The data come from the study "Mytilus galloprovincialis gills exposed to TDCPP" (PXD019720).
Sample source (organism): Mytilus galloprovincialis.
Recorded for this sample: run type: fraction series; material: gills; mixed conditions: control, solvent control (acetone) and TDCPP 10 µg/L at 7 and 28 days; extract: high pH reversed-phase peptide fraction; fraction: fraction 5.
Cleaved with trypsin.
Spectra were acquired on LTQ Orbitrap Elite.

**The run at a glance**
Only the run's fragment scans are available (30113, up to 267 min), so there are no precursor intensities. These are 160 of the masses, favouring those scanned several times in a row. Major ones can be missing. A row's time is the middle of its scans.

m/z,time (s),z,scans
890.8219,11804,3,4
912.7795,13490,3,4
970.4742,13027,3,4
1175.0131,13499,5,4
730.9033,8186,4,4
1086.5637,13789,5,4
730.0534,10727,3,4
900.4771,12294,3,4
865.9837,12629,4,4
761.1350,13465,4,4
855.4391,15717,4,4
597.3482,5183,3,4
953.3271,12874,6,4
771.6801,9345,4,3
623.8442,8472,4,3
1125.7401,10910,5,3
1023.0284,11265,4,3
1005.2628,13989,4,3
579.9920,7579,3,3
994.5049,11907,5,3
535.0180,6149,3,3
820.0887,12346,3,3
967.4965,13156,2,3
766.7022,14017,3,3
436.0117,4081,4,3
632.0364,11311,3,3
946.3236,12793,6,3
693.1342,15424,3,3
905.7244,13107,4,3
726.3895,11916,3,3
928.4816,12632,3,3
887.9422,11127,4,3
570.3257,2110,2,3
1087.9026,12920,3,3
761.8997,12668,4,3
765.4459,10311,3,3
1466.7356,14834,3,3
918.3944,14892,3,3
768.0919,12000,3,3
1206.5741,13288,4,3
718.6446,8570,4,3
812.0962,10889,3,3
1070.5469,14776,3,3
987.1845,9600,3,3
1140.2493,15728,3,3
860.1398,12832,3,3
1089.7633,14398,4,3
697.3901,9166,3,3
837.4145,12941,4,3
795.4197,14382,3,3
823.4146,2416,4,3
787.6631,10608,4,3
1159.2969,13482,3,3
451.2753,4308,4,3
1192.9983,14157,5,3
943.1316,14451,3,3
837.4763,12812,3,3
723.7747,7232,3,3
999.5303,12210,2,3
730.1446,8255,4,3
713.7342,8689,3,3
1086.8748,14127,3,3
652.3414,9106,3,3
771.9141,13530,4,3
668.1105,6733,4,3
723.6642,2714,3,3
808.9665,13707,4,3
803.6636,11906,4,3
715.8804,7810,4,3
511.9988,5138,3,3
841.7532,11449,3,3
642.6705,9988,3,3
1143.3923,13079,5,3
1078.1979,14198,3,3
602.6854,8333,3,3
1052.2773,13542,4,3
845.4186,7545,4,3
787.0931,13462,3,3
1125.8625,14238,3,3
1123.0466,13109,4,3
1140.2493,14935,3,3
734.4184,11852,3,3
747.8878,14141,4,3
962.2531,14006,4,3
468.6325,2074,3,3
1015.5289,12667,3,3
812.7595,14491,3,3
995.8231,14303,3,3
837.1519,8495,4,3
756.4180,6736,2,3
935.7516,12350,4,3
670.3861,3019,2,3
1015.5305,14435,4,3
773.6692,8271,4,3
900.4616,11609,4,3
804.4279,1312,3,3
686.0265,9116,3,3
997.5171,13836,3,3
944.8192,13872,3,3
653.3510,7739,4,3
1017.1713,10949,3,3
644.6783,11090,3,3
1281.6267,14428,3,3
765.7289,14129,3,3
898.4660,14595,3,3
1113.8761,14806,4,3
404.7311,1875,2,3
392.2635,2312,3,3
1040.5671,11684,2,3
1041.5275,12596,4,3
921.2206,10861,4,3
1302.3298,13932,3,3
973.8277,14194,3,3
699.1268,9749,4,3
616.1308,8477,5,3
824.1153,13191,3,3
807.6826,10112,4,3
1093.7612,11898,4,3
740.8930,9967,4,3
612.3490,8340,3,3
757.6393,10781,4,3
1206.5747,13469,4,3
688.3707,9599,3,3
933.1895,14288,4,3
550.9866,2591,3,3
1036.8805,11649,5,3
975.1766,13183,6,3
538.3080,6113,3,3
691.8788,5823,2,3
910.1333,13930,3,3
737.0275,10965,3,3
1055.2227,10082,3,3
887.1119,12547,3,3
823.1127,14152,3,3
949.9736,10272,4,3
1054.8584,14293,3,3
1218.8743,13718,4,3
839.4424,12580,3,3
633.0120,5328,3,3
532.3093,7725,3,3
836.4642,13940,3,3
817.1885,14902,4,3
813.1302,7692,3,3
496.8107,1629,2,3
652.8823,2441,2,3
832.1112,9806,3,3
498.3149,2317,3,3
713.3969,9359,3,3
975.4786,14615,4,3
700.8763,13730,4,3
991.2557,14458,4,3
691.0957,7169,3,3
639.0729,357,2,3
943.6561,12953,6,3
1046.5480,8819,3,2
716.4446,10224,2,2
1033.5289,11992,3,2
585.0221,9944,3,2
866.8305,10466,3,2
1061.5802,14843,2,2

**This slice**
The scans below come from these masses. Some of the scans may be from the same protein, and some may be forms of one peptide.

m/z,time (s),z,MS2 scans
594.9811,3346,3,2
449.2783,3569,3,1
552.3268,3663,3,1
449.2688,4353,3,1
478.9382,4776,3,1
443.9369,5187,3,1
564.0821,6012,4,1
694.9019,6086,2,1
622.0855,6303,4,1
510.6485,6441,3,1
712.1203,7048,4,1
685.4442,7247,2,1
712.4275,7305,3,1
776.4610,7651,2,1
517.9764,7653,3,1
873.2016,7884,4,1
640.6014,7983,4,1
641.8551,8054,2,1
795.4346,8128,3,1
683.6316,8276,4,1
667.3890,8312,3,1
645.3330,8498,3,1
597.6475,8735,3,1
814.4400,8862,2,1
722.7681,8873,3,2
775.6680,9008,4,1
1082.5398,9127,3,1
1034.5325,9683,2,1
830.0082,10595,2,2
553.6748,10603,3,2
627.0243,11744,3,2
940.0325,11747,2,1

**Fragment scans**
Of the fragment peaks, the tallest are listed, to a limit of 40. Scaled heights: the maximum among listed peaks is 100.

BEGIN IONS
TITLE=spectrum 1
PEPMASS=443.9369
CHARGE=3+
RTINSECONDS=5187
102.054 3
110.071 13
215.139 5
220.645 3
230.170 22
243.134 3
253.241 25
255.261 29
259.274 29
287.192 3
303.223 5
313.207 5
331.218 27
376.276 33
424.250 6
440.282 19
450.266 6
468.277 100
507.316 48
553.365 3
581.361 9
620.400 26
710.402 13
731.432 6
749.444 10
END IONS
Matches:
1) (+229.16)-THLELMK(+229.16) [99%]
Assignments:
| m/z | ion |
|---|---|
| 102.054 | E immonium |
| 110.071 | H immonium |
| 215.139 | internal LE-CO |
| 230.170 | whole tag |
| 243.134 | internal LE |
| 303.223 | a1 |
| 331.218 | b1 |
| 376.276 | y1 |
| 440.282 | a2 |
| 450.266 | b2-H2O |
| 468.277 | b2 |
| 507.316 | y2 |
| 553.365 | a3 |
| 581.361 | b3 |
| 620.400 | y3 |
| 710.402 | b4 |
| 731.432 | y4-H2O |
| 749.444 | y4 |

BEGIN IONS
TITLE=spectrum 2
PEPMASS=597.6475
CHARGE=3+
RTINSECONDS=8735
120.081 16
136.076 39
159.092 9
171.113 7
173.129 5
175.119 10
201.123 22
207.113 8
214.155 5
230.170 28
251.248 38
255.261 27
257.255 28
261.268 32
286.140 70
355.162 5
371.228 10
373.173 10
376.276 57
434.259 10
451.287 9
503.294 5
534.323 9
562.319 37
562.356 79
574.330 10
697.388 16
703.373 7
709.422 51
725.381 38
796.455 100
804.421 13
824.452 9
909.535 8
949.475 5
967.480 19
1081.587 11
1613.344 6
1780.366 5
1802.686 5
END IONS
Matches:
1) (+229.16)-GFQYVYTEASGAIR [99%]
Assignments:
| m/z | ion |
|---|---|
| 120.081 | F immonium |
| 136.076 | Y immonium |
| 175.119 | y1 |
| 230.170 | whole tag |
| 434.259 | b2 |
| 503.294 | y5 |
| 534.323 | a3 |
| 562.319 | b3 |
| 574.330 | y6 |
| 697.388 | a4 |
| 703.373 | y7 |
| 725.381 | b4 |
| 796.455 | a5 |
| 804.421 | y8 |
| 824.452 | b5 |
| 949.475 | y9-H2O |
| 967.480 | y9 |

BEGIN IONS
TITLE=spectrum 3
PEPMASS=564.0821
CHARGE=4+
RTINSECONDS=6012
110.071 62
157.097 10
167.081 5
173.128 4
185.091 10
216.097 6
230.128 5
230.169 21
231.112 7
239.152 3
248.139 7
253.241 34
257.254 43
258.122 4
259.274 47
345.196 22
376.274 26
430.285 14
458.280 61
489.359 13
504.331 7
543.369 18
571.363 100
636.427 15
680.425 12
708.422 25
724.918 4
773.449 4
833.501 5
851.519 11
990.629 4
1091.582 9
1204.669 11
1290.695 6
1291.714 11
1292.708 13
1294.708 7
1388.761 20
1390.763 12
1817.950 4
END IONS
Matches:
1) (+229.16)-DLLHPSLEEEK(+229.16)QK(+229.16) [99%]
Assignments:
| m/z | ion |
|---|---|
| 110.071 | H immonium |
| 157.097 | internal PS-CO |
| 167.081 | internal PS-H2O |
| 185.091 | internal PS |
| 230.169 | whole tag |
| 345.196 | b1 |
| 376.274 | y1 |
| 430.285 | a2 |
| 458.280 | b2 |
| 504.331 | y2 |
| 543.369 | a3 |
| 571.363 | b3 |
| 680.425 | a4 |
| 708.422 | b4 |
| 724.918 | y8++ |
| 773.449 | y9++ |
| 990.629 | y4 |

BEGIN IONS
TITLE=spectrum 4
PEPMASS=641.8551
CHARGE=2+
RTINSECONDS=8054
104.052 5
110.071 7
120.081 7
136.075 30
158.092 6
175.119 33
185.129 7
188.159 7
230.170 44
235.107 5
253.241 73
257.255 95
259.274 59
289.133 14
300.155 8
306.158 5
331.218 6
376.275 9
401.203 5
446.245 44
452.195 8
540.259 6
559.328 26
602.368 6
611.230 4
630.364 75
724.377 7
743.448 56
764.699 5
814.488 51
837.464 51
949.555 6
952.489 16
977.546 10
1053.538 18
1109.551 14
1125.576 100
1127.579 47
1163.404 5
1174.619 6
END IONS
Matches:
1) (+229.16)-TDLALAYMR [99%]
Assignments:
| m/z | ion |
|---|---|
| 104.052 | M immonium |
| 136.075 | Y immonium |
| 158.092 | y1-NH3 |
| 175.119 | y1 |
| 185.129 | internal LA |
| 230.170 | whole tag |
| 235.107 | internal AY |
| 289.133 | y2-NH3 |
| 300.155 | internal DLA |
| 306.158 | y2 |
| 331.218 | b1 |
| 446.245 | b2 |
| 452.195 | y3-NH3 |
| 540.259 | y4 |
| 559.328 | b3 |
| 602.368 | a4 |
| 630.364 | b4 |
| 724.377 | y6 |
| 743.448 | b5 |
| 814.488 | b6 |
| 837.464 | y7 |
| 949.555 | a7 |
| 952.489 | y8 |
| 977.546 | b7 |

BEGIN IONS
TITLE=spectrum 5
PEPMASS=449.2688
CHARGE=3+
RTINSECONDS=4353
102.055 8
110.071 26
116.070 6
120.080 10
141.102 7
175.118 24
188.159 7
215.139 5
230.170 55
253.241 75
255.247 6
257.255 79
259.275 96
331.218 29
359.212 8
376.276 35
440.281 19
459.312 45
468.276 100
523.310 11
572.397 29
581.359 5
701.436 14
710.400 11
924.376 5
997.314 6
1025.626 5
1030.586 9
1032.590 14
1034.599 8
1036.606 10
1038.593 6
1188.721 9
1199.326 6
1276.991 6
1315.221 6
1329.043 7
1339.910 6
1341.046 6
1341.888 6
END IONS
Relative to scan 1, this peptide measures about 16.00 Da heavier. The peaks in common include scan 1's b1, b2, b3, b4 and y1. Moved by the same mass: that scan's y2 to 523.310.
Matches:
1) (+229.16)-THLELM(+15.99)K(+229.16) [99%]
Assignments:
| m/z | ion |
|---|---|
| 102.055 | E immonium |
| 110.071 | H immonium |
| 230.170 | whole tag |
| 331.218 | b1 |
| 376.276 | y1 |
| 440.281 | a2 |
| 459.312 | y2-CH4SO |
| 468.276 | b2 |
| 523.310 | y2 |
| 572.397 | y3-CH4SO |
| 581.359 | b3 |
| 701.436 | y4-CH4SO |
| 710.400 | b4 |

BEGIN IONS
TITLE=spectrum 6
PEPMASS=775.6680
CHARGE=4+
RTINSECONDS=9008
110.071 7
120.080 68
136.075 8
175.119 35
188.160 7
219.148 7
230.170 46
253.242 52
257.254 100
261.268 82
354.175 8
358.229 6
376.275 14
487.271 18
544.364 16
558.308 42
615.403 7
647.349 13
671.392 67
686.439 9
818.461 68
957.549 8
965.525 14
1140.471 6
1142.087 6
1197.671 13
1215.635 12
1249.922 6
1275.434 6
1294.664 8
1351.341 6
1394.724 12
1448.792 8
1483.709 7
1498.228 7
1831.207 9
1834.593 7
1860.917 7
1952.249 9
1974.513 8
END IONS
Matches:
1) (+229.16)-QEAIFFVAGTSRDEVEK(+229.16)SPFVER [90%]
Assignments:
| m/z | ion |
|---|---|
| 120.080 | F immonium |
| 175.119 | y1 |
| 230.170 | whole tag |
| 358.229 | b1 |
| 487.271 | b2 |
| 558.308 | b3 |
| 647.349 | y5 |
| 671.392 | b4 |
| 818.461 | b5 |
| 965.525 | b6 |
| 1448.792 | y10 |

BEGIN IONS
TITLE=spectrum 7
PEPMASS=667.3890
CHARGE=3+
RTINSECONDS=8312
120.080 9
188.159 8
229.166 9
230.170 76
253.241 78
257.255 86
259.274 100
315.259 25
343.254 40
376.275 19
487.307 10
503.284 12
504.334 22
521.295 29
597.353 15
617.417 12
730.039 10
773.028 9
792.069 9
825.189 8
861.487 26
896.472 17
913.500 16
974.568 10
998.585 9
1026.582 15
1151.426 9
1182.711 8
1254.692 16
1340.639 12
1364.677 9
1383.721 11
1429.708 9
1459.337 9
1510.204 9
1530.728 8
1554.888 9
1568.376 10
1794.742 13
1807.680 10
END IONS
Matches:
1) (+229.16)-LRDANNLLDEIQK(+229.16) [99%]
Assignments:
| m/z | ion |
|---|---|
| 230.170 | whole tag |
| 315.259 | a1 |
| 343.254 | b1 |
| 376.275 | y1 |
| 487.307 | y2-NH3 |
| 504.334 | y2 |
| 597.353 | b3-NH3 |
| 617.417 | y3 |
| 861.487 | y5 |
| 896.472 | b6-NH3 |
| 913.500 | b6 |
| 974.568 | y6 |
| 998.585 | a7 |
| 1026.582 | b7 |
| 1254.692 | b9 |
| 1383.721 | b10 |

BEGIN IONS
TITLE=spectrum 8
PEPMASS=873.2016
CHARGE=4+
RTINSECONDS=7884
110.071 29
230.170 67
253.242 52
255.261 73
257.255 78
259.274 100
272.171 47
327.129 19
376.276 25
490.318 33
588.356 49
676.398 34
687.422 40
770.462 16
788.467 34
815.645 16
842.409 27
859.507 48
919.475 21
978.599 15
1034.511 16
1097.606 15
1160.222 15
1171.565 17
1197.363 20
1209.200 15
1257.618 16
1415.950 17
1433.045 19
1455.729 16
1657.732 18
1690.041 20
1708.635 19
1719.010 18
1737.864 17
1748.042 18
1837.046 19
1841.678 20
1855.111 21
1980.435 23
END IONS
Matches:
1) (+229.16)-ISTGVTAPDNELFK(+229.16)ESGNHDDQWNK(+229.16) [90%]
Assignments:
| m/z | ion |
|---|---|
| 110.071 | H immonium |
| 230.170 | whole tag |
| 327.129 | internal PDN |
| 376.276 | y1 |
| 490.318 | y2 |
| 588.356 | b4 |
| 676.398 | y3 |
| 687.422 | b5 |
| 770.462 | b6-H2O |
| 788.467 | b6 |
| 859.507 | b7 |
| 919.475 | y5 |
| 1034.511 | y6 |
| 1171.565 | y7 |

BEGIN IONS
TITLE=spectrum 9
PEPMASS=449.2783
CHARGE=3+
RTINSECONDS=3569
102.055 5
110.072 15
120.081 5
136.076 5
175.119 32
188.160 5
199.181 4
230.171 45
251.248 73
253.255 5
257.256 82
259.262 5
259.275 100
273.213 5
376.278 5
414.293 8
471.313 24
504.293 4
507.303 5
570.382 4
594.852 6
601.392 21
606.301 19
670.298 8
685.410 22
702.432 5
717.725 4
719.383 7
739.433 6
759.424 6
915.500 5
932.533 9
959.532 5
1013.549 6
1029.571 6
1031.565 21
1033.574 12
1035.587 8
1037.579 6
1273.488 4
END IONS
Matches:
1) (+229.16)-ALGVDK(+229.16)ER [95%]
Assignments:
| m/z | ion |
|---|---|
| 102.055 | E immonium |
| 175.119 | y1 |
| 230.171 | whole tag |
| 273.213 | a1 |
| 414.293 | b2 |
| 471.313 | b3 |
| 570.382 | b4 |
| 685.410 | b5 |
| 759.424 | y4-NH3 |
| 932.533 | y6 |

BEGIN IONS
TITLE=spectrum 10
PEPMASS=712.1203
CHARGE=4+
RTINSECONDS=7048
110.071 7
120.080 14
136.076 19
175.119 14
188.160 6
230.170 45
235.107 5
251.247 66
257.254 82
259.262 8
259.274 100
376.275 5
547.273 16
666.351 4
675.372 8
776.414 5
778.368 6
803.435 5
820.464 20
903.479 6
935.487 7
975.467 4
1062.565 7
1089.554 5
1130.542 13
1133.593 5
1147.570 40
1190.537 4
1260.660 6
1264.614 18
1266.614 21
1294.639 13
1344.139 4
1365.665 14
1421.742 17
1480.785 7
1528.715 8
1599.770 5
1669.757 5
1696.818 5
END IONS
Matches:
1) (+229.16)-MADK(+229.16)DNIAYAFPDDGAC(+57.02)K(+229.16)R [99%]
Assignments:
| m/z | ion |
|---|---|
| 120.080 | F immonium |
| 136.076 | Y immonium |
| 175.119 | y1 |
| 230.170 | whole tag |
| 547.273 | b3 |
| 675.372 | y3-NH3 |
| 776.414 | b10++ |
| 803.435 | y5-NH3 |
| 820.464 | y5 |
| 935.487 | y6 |
| 1130.542 | y8-NH3 |
| 1133.593 | b6 |
| 1147.570 | y8 |
| 1294.639 | y9 |
| 1365.665 | y10 |
| 1480.785 | b9 |
| 1599.770 | y12 |

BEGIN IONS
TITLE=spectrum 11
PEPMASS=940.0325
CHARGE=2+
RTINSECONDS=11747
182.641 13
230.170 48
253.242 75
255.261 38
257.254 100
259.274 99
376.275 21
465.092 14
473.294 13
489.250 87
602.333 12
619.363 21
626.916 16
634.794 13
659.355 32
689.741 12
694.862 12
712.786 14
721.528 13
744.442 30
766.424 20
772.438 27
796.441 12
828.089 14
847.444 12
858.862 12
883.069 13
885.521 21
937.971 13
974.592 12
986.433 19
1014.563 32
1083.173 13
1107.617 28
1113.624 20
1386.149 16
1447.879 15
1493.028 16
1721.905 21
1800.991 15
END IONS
Matches:
1) (+229.16)-GSDIGILEVFAGDK(+229.16) [99%]
Assignments:
| m/z | ion |
|---|---|
| 230.170 | whole tag |
| 376.275 | y1 |
| 473.294 | y2-H2O |
| 489.250 | b3 |
| 602.333 | b4 |
| 619.363 | y4 |
| 659.355 | b5 |
| 744.442 | a6 |
| 766.424 | y5 |
| 772.438 | b6 |
| 885.521 | b7 |
| 1014.563 | b8 |
| 1107.617 | y8 |
| 1113.624 | b9 |

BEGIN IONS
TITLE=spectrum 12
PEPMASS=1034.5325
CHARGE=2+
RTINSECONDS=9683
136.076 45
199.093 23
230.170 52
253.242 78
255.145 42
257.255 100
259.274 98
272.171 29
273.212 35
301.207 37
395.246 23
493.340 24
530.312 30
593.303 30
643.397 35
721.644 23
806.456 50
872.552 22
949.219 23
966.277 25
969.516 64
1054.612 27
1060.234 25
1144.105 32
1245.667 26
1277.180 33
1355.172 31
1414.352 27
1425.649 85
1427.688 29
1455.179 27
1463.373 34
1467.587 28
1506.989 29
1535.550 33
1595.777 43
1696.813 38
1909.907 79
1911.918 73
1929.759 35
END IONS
Matches:
1) (+229.16)-AATGIYYIYTEASYPR [99%]
Assignments:
| m/z | ion |
|---|---|
| 136.076 | Y immonium |
| 230.170 | whole tag |
| 255.145 | y2-NH3 |
| 272.171 | y2 |
| 273.212 | a1 |
| 301.207 | b1 |
| 530.312 | b4 |
| 593.303 | y5 |
| 643.397 | b5 |
| 806.456 | b6 |
| 969.516 | b7 |
| 1245.667 | b9 |
| 1425.649 | y11 |
| 1595.777 | y13 |
| 1696.813 | y14 |

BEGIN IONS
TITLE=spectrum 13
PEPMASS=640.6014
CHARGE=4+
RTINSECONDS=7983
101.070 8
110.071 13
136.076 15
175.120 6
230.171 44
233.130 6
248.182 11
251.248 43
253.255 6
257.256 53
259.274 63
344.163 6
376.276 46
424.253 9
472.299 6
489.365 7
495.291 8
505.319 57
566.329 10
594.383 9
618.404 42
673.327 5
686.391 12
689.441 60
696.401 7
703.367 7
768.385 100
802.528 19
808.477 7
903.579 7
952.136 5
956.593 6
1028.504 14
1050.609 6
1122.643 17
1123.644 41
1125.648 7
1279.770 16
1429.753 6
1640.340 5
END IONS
Matches:
1) (+229.16)-GHAASDPYTAGSLQATLALEK(+229.16) [99%]
Assignments:
| m/z | ion |
|---|---|
| 101.070 | Q immonium |
| 110.071 | H immonium |
| 136.076 | Y immonium |
| 230.171 | whole tag |
| 376.276 | y1 |
| 424.253 | b2 |
| 495.291 | b3 |
| 505.319 | y2 |
| 566.329 | b4 |
| 618.404 | y3 |
| 689.441 | y4 |
| 768.385 | b6 |
| 802.528 | y5 |
| 903.579 | y6 |
| 956.593 | y7-H2O |
| 1028.504 | b8 |

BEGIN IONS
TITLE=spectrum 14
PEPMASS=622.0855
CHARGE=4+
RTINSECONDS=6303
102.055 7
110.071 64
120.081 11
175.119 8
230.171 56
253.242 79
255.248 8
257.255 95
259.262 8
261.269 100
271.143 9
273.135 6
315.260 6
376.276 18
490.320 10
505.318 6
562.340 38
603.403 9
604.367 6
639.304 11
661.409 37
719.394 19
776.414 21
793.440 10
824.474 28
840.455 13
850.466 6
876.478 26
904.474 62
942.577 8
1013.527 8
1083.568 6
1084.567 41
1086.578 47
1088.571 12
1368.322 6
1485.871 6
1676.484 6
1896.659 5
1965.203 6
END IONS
Matches: not identified

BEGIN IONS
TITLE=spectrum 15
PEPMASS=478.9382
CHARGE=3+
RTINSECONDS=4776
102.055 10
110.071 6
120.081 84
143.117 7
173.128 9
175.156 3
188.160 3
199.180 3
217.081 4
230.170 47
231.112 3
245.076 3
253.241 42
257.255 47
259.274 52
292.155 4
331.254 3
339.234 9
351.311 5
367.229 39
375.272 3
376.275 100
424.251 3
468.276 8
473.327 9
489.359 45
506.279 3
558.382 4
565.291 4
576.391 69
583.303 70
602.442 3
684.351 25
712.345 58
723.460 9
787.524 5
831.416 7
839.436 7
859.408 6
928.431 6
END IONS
Matches:
1) (+229.16)-HTDEFSIK(+229.16) [99%]
Assignments:
| m/z | ion |
|---|---|
| 102.055 | E immonium |
| 110.071 | H immonium |
| 120.081 | F immonium |
| 217.081 | internal TD |
| 230.170 | whole tag |
| 245.076 | internal DE |
| 292.155 | b3++ |
| 339.234 | a1 |
| 367.229 | b1 |
| 376.275 | y1 |
| 468.276 | b2 |
| 489.359 | y2 |
| 558.382 | y3-H2O |
| 565.291 | b3-H2O |
| 576.391 | y3 |
| 583.303 | b3 |
| 684.351 | a4 |
| 712.345 | b4 |
| 723.460 | y4 |
| 831.416 | a5 |
| 859.408 | b5 |
| 928.431 | b6-H2O |

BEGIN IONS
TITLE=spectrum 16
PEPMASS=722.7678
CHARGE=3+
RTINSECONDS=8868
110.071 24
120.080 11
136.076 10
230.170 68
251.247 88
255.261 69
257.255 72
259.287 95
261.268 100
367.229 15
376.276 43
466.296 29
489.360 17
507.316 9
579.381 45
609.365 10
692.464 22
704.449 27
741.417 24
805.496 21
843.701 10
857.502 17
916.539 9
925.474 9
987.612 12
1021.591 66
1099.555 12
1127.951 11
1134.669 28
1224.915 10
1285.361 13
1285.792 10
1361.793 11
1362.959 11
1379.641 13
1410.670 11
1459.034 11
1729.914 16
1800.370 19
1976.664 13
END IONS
Matches:
1) (+229.16)-HVIIVDDLVQTGGTLK(+229.16) [99%]
Assignments:
| m/z | ion |
|---|---|
| 110.071 | H immonium |
| 230.170 | whole tag |
| 367.229 | b1 |
| 376.276 | y1 |
| 466.296 | b2 |
| 489.360 | y2 |
| 579.381 | b3 |
| 692.464 | b4 |
| 704.449 | y5 |
| 805.496 | y6 |
| 1021.591 | b7 |
| 1134.669 | b8 |
| 1361.793 | b10 |

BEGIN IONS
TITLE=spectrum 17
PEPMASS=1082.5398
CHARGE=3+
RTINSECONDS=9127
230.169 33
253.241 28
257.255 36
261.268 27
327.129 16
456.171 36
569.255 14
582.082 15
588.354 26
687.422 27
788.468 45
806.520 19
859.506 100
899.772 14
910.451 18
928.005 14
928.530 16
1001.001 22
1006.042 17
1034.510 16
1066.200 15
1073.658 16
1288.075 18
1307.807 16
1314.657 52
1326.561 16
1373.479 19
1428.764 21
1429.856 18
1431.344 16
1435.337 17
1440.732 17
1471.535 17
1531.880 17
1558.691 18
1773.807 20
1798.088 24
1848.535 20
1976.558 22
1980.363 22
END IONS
Matches:
1) (+229.16)-ISTGVTAPDNELFIESGNHDDQWNK(+229.16) [90%]
Assignments:
| m/z | ion |
|---|---|
| 230.169 | whole tag |
| 327.129 | internal PDN |
| 456.171 | internal PDNE |
| 569.255 | internal PDNEL |
| 588.354 | b4 |
| 687.422 | b5 |
| 788.468 | b6 |
| 859.506 | b7 |
| 1034.510 | y6 |
| 1314.657 | b11 |
| 1558.691 | y11 |

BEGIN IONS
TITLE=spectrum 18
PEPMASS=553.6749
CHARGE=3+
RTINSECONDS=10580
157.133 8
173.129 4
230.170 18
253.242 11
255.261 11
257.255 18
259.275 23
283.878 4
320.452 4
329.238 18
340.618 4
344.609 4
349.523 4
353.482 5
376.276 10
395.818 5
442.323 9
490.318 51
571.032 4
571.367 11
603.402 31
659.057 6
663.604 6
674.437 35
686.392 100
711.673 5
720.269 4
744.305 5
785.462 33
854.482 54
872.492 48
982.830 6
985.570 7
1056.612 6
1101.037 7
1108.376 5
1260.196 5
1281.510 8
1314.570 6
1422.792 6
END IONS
Matches:
1) (+229.16)-VLEDVSIALNK(+229.16) [99%]
Assignments:
| m/z | ion |
|---|---|
| 230.170 | whole tag |
| 329.238 | b1 |
| 376.276 | y1 |
| 442.323 | b2 |
| 490.318 | y2 |
| 571.367 | b3 |
| 603.402 | y3 |
| 674.437 | y4 |
| 686.392 | b4 |
| 785.462 | b5 |
| 854.482 | b6-H2O |
| 872.492 | b6 |
| 985.570 | b7 |
| 1056.612 | b8 |

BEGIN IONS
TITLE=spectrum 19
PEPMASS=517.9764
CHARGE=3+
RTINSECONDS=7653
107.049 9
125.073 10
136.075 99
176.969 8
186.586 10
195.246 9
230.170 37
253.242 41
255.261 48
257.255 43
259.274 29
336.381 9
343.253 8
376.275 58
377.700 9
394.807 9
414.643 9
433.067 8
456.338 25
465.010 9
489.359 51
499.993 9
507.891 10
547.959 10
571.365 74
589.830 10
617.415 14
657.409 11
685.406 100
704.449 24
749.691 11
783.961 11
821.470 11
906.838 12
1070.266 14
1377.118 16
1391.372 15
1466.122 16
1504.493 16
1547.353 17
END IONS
Matches:
1) (+229.16)-IIDNYSQLK(+229.16) [99%]
Assignments:
| m/z | ion |
|---|---|
| 136.075 | Y immonium |
| 230.170 | whole tag |
| 343.253 | b1 |
| 376.275 | y1 |
| 456.338 | b2 |
| 489.359 | y2 |
| 571.365 | b3 |
| 617.415 | y3 |
| 657.409 | a4 |
| 685.406 | b4 |
| 704.449 | y4 |

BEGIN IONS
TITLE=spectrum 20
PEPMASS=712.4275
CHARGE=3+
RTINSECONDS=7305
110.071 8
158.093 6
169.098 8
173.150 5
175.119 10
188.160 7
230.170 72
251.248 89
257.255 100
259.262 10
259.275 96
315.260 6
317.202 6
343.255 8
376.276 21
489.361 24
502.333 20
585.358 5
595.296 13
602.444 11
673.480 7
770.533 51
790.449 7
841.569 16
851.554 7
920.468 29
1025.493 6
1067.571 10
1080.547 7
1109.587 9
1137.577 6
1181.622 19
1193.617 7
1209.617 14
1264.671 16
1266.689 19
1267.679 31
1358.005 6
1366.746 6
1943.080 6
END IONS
Matches:
1) (+229.16)-SYDK(+229.16)DNIAPAIIK(+229.16) [99%]
Assignments:
| m/z | ion |
|---|---|
| 230.170 | whole tag |
| 317.202 | b1 |
| 376.276 | y1 |
| 489.361 | y2 |
| 595.296 | b3 |
| 602.444 | y3 |
| 673.480 | y4 |
| 770.533 | y5 |
| 841.569 | y6 |
| 1067.571 | b5 |
| 1181.622 | b6 |

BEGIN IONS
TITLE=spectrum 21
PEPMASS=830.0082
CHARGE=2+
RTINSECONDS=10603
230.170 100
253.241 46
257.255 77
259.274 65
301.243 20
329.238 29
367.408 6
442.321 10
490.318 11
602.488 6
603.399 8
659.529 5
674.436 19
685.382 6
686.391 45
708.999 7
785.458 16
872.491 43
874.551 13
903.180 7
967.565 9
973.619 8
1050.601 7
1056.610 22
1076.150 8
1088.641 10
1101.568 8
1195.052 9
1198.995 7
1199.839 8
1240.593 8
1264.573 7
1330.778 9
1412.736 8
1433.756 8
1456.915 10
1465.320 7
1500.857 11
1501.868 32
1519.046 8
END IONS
The same neutral mass as scan 18, in a different charge state and at about the same time. Shared peaks include scan 18's b2, b4, b5, b6, b8, y2, y3 and y4.
Matches:
1) (+229.16)-VLEDVSIALNK(+229.16) [99%]
Assignments:
| m/z | ion |
|---|---|
| 230.170 | whole tag |
| 301.243 | a1 |
| 329.238 | b1 |
| 442.321 | b2 |
| 490.318 | y2 |
| 603.399 | y3 |
| 674.436 | y4 |
| 686.391 | b4 |
| 785.458 | b5 |
| 872.491 | b6 |
| 874.551 | y6 |
| 967.565 | b7-H2O |
| 973.619 | y7 |
| 1056.610 | b8 |
| 1088.641 | y8 |
| 1330.778 | y10 |

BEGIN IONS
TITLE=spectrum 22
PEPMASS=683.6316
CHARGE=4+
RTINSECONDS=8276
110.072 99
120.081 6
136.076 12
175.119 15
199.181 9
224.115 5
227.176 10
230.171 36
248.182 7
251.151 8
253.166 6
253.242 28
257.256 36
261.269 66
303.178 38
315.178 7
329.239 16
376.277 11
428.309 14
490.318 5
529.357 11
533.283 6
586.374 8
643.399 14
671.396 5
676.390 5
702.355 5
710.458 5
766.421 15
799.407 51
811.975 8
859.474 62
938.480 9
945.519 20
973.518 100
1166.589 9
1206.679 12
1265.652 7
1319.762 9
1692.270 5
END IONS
Matches:
1) (+229.16)-VVTGGTDNHLILVDLRPNGIDGAR [90%]
Assignments:
| m/z | ion |
|---|---|
| 110.072 | H immonium |
| 175.119 | y1 |
| 199.181 | internal LI-CO |
| 227.176 | internal LI |
| 230.171 | whole tag |
| 251.151 | internal HL |
| 303.178 | y3 |
| 329.239 | b1 |
| 428.309 | b2 |
| 529.357 | b3 |
| 586.374 | b4 |
| 643.399 | b5 |
| 702.355 | y7 |
| 799.407 | y8 |
| 859.474 | b7 |
| 938.480 | y9-NH3 |
| 945.519 | a8 |
| 973.518 | b8 |
| 1166.589 | y11-NH3 |
| 1265.652 | y12-NH3 |

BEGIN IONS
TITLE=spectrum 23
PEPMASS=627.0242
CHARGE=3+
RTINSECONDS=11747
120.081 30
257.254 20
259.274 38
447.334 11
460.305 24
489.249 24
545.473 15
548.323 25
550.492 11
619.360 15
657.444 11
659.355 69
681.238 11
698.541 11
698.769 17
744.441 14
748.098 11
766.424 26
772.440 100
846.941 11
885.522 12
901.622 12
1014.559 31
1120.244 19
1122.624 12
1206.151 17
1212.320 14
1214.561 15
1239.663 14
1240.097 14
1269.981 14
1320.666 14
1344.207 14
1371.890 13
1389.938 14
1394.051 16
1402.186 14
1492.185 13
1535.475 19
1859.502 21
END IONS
The same neutral mass as scan 11, at another charge and at about the same time. Recurring here: that scan's b3, b5, b6, b7, b8, y4 and y5.
Matches:
1) (+229.16)-GSDIGILEVFAGDK(+229.16) [99%]
Assignments:
| m/z | ion |
|---|---|
| 120.081 | F immonium |
| 489.249 | b3 |
| 548.323 | y3 |
| 619.360 | y4 |
| 659.355 | b5 |
| 744.441 | a6 |
| 766.424 | y5 |
| 772.440 | b6 |
| 885.522 | b7 |
| 1014.559 | b8 |

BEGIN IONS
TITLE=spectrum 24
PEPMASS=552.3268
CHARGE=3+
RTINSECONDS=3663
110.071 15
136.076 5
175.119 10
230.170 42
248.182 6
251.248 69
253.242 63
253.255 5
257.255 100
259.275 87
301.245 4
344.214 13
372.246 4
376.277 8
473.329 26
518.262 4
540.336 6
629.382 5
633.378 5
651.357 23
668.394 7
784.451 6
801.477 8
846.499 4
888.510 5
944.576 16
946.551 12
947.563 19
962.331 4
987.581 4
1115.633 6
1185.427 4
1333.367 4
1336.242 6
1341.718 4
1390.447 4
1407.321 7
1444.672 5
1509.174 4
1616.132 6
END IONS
Matches:
1) (+229.16)-NPVQVSPDGK(+229.16)R [90%]
Assignments:
| m/z | ion |
|---|---|
| 175.119 | y1 |
| 230.170 | whole tag |
| 344.214 | b1 |
| 540.336 | b3 |
| 668.394 | b4 |
| 784.451 | y5-NH3 |
| 801.477 | y5 |
| 888.510 | y6 |
| 987.581 | y7 |
| 1115.633 | y8 |

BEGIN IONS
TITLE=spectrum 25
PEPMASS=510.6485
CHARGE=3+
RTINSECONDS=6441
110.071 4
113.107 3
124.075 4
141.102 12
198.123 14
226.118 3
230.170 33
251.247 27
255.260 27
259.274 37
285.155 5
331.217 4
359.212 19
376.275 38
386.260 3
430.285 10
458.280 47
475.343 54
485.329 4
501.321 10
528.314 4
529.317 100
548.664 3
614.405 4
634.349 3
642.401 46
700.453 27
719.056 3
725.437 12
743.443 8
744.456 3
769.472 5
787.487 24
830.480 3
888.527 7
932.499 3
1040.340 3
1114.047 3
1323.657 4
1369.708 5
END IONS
Matches:
1) (+229.16)-EVALTSGS(-18.01)VVK(+229.16) [85%]
Assignments:
| m/z | ion |
|---|---|
| 226.118 | internal GS(-18.01)V |
| 230.170 | whole tag |
| 331.217 | a1 |
| 359.212 | b1 |
| 376.275 | y1 |
| 430.285 | a2 |
| 458.280 | b2 |
| 475.343 | y2 |
| 528.314 | y9-NH3++ |
| 529.317 | b3 |
| 614.405 | a4 |
| 642.401 | b4 |
| 700.453 | y5 |
| 725.437 | b5-H2O |
| 743.443 | b5 |
| 769.472 | y6-H2O |
| 787.487 | y6 |
| 830.480 | b6 |
| 888.527 | y7 |

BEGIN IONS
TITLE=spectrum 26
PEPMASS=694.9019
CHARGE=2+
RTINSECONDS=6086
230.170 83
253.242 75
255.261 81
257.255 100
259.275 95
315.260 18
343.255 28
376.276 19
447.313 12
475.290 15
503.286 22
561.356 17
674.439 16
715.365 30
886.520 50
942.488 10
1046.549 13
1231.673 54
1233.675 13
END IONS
Matches:
1) (+229.16)-LC(+57.02)PDINAK(+229.16) [99%]
Assignments:
| m/z | ion |
|---|---|
| 230.170 | whole tag |
| 315.260 | a1 |
| 343.255 | b1 |
| 376.276 | y1 |
| 447.313 | y2 |
| 475.290 | a2 |
| 503.286 | b2 |
| 561.356 | y3 |
| 674.439 | y4 |
| 715.365 | b4 |
| 886.520 | y6 |
| 942.488 | b6 |
| 1046.549 | y7 |

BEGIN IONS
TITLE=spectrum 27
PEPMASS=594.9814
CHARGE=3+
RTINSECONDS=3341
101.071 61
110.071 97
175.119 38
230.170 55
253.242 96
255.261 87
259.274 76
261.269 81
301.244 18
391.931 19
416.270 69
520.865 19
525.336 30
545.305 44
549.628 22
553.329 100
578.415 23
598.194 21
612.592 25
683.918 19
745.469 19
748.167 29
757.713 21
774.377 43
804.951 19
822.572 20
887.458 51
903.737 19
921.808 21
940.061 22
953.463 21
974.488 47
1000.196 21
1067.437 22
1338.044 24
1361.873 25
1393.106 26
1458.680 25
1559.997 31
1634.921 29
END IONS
Matches:
1) (+229.16)-VSHQQSLNDQLER [99%]
Assignments:
| m/z | ion |
|---|---|
| 101.071 | Q immonium |
| 110.071 | H immonium |
| 175.119 | y1 |
| 230.170 | whole tag |
| 301.244 | a1 |
| 416.270 | b2 |
| 525.336 | a3 |
| 545.305 | y4 |
| 553.329 | b3 |
| 774.377 | y6 |
| 887.458 | y7 |
| 974.488 | y8 |

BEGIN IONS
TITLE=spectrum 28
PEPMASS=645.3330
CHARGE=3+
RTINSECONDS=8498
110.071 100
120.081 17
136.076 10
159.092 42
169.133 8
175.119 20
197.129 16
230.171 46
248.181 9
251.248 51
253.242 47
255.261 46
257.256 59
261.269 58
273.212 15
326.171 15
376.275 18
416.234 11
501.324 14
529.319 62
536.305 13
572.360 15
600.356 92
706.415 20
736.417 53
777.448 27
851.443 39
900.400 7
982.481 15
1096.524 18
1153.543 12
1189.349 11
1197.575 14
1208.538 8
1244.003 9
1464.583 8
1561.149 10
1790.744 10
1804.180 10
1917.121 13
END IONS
Matches:
1) (+229.16)-EGLAHTNMDGMFLIR [99%]
Assignments:
| m/z | ion |
|---|---|
| 110.071 | H immonium |
| 120.081 | F immonium |
| 175.119 | y1 |
| 230.171 | whole tag |
| 416.234 | b2 |
| 501.324 | a3 |
| 529.319 | b3 |
| 572.360 | a4 |
| 600.356 | b4 |
| 736.417 | y6 |
| 851.443 | y7 |
| 982.481 | y8 |
| 1096.524 | y9 |
| 1197.575 | y10 |

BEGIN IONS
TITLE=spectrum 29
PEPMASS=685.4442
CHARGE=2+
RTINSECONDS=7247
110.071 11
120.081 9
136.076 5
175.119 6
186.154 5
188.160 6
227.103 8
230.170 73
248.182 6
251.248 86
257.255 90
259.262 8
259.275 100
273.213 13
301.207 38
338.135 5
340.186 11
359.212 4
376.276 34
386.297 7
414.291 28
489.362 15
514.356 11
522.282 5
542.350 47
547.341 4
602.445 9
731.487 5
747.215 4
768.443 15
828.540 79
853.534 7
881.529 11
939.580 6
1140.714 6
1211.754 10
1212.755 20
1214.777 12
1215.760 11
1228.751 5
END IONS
Matches:
1) (+229.16)-ALQPELIK(+229.16) [99%]
Assignments:
| m/z | ion |
|---|---|
| 230.170 | whole tag |
| 273.213 | a1 |
| 301.207 | b1 |
| 340.186 | internal PEL |
| 376.276 | y1 |
| 386.297 | a2 |
| 414.291 | b2 |
| 489.362 | y2 |
| 514.356 | a3 |
| 542.350 | b3 |
| 602.445 | y3 |
| 731.487 | y4 |
| 768.443 | b5 |
| 828.540 | y5 |
| 853.534 | a6 |
| 881.529 | b6 |
| 939.580 | y6-NH3 |

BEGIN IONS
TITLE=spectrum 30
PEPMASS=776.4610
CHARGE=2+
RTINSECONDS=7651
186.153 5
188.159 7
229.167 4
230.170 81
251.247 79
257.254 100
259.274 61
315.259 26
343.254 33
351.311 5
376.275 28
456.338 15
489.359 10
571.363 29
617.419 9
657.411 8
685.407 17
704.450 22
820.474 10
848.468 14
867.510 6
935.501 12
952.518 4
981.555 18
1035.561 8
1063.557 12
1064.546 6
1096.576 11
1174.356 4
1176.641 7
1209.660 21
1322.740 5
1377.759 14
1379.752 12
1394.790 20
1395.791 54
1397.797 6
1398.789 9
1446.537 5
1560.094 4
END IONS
Same neutral mass as scan 19, at another charge and at about the same time. Recurring here: that scan's b1, b2, b3, b4, y1, y2, y3 and y4.
Matches:
1) (+229.16)-IIDNYSQLK(+229.16) [99%]
Assignments:
| m/z | ion |
|---|---|
| 230.170 | whole tag |
| 315.259 | a1 |
| 343.254 | b1 |
| 376.275 | y1 |
| 456.338 | b2 |
| 489.359 | y2 |
| 571.363 | b3 |
| 617.419 | y3 |
| 657.411 | a4 |
| 685.407 | b4 |
| 704.450 | y4 |
| 820.474 | a5 |
| 848.468 | b5 |
| 867.510 | y5 |
| 935.501 | b6 |
| 981.555 | y6 |
| 1035.561 | a7 |
| 1063.557 | b7 |
| 1096.576 | y7 |
| 1176.641 | b8 |
| 1209.660 | y8 |

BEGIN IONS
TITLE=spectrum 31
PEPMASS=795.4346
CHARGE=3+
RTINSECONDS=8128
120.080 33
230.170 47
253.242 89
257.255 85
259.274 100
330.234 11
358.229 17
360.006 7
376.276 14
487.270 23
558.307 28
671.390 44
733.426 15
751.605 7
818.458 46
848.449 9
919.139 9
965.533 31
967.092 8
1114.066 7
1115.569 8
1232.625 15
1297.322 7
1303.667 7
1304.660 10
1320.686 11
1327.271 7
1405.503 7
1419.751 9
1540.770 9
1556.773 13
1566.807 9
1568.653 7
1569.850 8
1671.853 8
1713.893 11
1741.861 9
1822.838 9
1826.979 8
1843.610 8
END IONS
Against scan 6, this peptide measures about 715.36 Da lighter. The peaks in common include scan 6's b1, b2, b3, b4, b5 and b6. Shifted by that mass: scan 6's y10 to 733.426 (y4 here).
Matches:
1) (+229.16)-QEAIFFVAGTSRDEVEK(+229.16) [99%]
Assignments:
| m/z | ion |
|---|---|
| 120.080 | F immonium |
| 230.170 | whole tag |
| 330.234 | a1 |
| 358.229 | b1 |
| 376.276 | y1 |
| 487.270 | b2 |
| 558.307 | b3 |
| 671.390 | b4 |
| 733.426 | y4 |
| 818.458 | b5 |
| 848.449 | y5 |
| 965.533 | b6 |
| 1232.625 | y9-NH3 |
| 1303.667 | y10-NH3 |
| 1304.660 | y10-NH3 13C |
| 1320.686 | y10 |
| 1419.751 | y11 |
| 1566.807 | y12 |
| 1713.893 | y13 |
| 1826.979 | y14 |

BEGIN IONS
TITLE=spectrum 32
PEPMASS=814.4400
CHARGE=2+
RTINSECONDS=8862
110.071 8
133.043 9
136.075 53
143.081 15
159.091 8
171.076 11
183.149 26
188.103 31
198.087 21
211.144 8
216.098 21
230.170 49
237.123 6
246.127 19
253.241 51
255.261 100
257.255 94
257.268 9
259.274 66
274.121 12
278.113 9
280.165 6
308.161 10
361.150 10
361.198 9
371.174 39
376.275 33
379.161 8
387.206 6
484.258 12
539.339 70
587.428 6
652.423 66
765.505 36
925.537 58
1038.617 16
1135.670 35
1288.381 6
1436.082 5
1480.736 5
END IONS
Matches:
1) NTYNPIC(+57.02)IIYK(+229.16) [99%]
Assignments:
| m/z | ion |
|---|---|
| 133.043 | C(cam) immonium |
| 136.075 | Y immonium |
| 183.149 | internal PI-CO |
| 188.103 | a2 |
| 198.087 | b2-H2O |
| 211.144 | internal PI |
| 216.098 | b2 |
| 230.170 | whole tag |
| 246.127 | internal IC(+57.02)-CO |
| 274.121 | internal IC(+57.02) |
| 278.113 | internal YN |
| 361.150 | b3-H2O |
| 371.174 | internal PIC(+57.02) |
| 376.275 | y1 |
| 379.161 | b3 |
| 387.206 | internal IC(+57.02)I |
| 484.258 | internal PIC(+57.02)I |
| 539.339 | y2 |
| 652.423 | y3 |
| 765.505 | y4 |
| 925.537 | y5 |
| 1038.617 | y6 |
| 1135.670 | y7 |

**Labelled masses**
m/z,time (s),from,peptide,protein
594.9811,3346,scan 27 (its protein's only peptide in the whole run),(+229.16)-VSHQQSLNDQLER,Coiled-coil domain-containing protein 41 (A0A8B6HK55) (rests on one peptide)
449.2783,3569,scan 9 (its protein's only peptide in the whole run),(+229.16)-ALGVDK(+229.16)ER,Mitochondrial proton/calcium exchanger protein (A0A8B6GYG8) (rests on one peptide)
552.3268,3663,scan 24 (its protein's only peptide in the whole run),(+229.16)-NPVQVSPDGK(+229.16)R,Amine oxidase (A0A8B6CEB9) (rests on one peptide)
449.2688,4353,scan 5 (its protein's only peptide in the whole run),(+229.16)-THLELM(+15.99)K(+229.16),Allograft inflammatory factor-1 (A0A0C5PIV4) (rests on one peptide)
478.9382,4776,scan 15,(+229.16)-HTDEFSIK(+229.16),Heat shock protein 90kDa beta (A0A8B6BR27)
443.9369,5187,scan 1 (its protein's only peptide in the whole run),(+229.16)-THLELMK(+229.16),Allograft inflammatory factor-1 (A0A0C5PIV4) (rests on one peptide)
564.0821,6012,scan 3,(+229.16)-DLLHPSLEEEK(+229.16)QK(+229.16),40S ribosomal protein S27 (A0A8B6CVW2)
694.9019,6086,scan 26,(+229.16)-LC(+57.02)PDINAK(+229.16),Tyrosine-protein kinase shark (A0A8B6FTS3)
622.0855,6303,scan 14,unlabelled,-
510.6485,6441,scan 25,(+229.16)-EVALTSGS(-18.01)VVK(+229.16),MgC1q8
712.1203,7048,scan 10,(+229.16)-MADK(+229.16)DNIAYAFPDDGAC(+57.02)K(+229.16)R,Ribose-phosphate pyrophosphokinase (A0A8B6F652)
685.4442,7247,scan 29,(+229.16)-ALQPELIK(+229.16),Dynein axonemal heavy chain 7 (A0A8B6GAC6)
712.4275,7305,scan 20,(+229.16)-SYDK(+229.16)DNIAPAIIK(+229.16),Dynein axonemal heavy chain 7 (A0A8B6GAC6)
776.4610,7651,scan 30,(+229.16)-IIDNYSQLK(+229.16),Uncharacterized protein (A0A8B6FYG0)
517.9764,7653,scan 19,(+229.16)-IIDNYSQLK(+229.16),Uncharacterized protein (A0A8B6FYG0)
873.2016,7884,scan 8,(+229.16)-ISTGVTAPDNELFK(+229.16)ESGNHDDQWNK(+229.16),Uncharacterized protein (A0A8B6CYA5)
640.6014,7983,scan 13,(+229.16)-GHAASDPYTAGSLQATLALEK(+229.16),MgC1q8
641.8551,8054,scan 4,(+229.16)-TDLALAYMR,Uncharacterized protein (A0A8B6FYG0)
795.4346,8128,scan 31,(+229.16)-QEAIFFVAGTSRDEVEK(+229.16),Heat shock protein 90kDa beta (A0A8B6BR27)
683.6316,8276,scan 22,(+229.16)-VVTGGTDNHLILVDLRPNGIDGAR,Glycine hydroxymethyltransferase (A0A8B6D9L9)
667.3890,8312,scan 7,(+229.16)-LRDANNLLDEIQK(+229.16),Dynein axonemal heavy chain 7 (A0A8B6GAC6)
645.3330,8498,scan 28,(+229.16)-EGLAHTNMDGMFLIR,Tyrosine-protein kinase shark (A0A8B6FTS3)
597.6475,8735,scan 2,(+229.16)-GFQYVYTEASGAIR,a variant or close relative of Uncharacterized protein (A0A8B6CYA5)
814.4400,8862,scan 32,NTYNPIC(+57.02)IIYK(+229.16),Uncharacterized protein (A0A8B6HF91)
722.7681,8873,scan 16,(+229.16)-HVIIVDDLVQTGGTLK(+229.16),Ribose-phosphate pyrophosphokinase (A0A8B6F652)
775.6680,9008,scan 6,(+229.16)-QEAIFFVAGTSRDEVEK(+229.16)SPFVER,Heat shock protein 90kDa beta (A0A8B6BR27)
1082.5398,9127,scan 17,(+229.16)-ISTGVTAPDNELFIESGNHDDQWNK(+229.16),Uncharacterized protein (A0A8B6CYA5)
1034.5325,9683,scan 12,(+229.16)-AATGIYYIYTEASYPR,Uncharacterized protein (A0A8B6CYA5)
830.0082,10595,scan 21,(+229.16)-VLEDVSIALNK(+229.16),Glycine hydroxymethyltransferase (A0A8B6D9L9)
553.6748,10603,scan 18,(+229.16)-VLEDVSIALNK(+229.16),Glycine hydroxymethyltransferase (A0A8B6D9L9)
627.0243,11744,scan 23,(+229.16)-GSDIGILEVFAGDK(+229.16),Uncharacterized protein (A0A8B6CYA5)
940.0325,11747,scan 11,(+229.16)-GSDIGILEVFAGDK(+229.16),Uncharacterized protein (A0A8B6CYA5)

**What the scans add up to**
- Scans 2, 8, 11, 12, 17 and 23: 5 peptides of Uncharacterized protein (MGAL_10B032120, A0A8B6CYA5) or of its close relatives.
- Scans 4, 19 and 30: 2 peptides of Uncharacterized protein (MGAL_10B005637, A0A8B6FYG0). These scans cover residues 531-539 and 606-614 of its 1011 residues.
- Scans 6, 15 and 31: 3 peptides of Heat shock protein 90kDa beta (MGAL_10B072105, A0A8B6BR27). These scans cover residues 132-139 and 543-565 of its 1209 residues.
- Scans 7, 20 and 29: 3 peptides of Dynein axonemal heavy chain 7 (MGAL_10B059751, A0A8B6GAC6). These scans cover residues 346-358, 1906-1913 and 2049-2061 of its 3324 residues.
- Scans 10 and 16: 2 peptides of Ribose-phosphate pyrophosphokinase (MGAL_10B001490, A0A8B6F652). These scans cover residues 205-223 and 260-275 of its 333 residues.
- Scans 13 and 25: 2 peptides of Putative C1q domain containing protein MgC1q8 (MgC1q8, F0V445). These scans cover residues 84-94 and 151-171 of its 199 residues.
- Scans 18, 21 and 22: 2 peptides of Glycine hydroxymethyltransferase (MGAL_10B065489, A0A8B6D9L9). These scans cover residues 120-143 and 147-157 of its 253 residues.
- Scans 26 and 28: 2 peptides of Tyrosine-protein kinase shark (MGAL_10B045549, A0A8B6FTS3). These scans cover residues 67-81 and 184-191 of its 194 residues.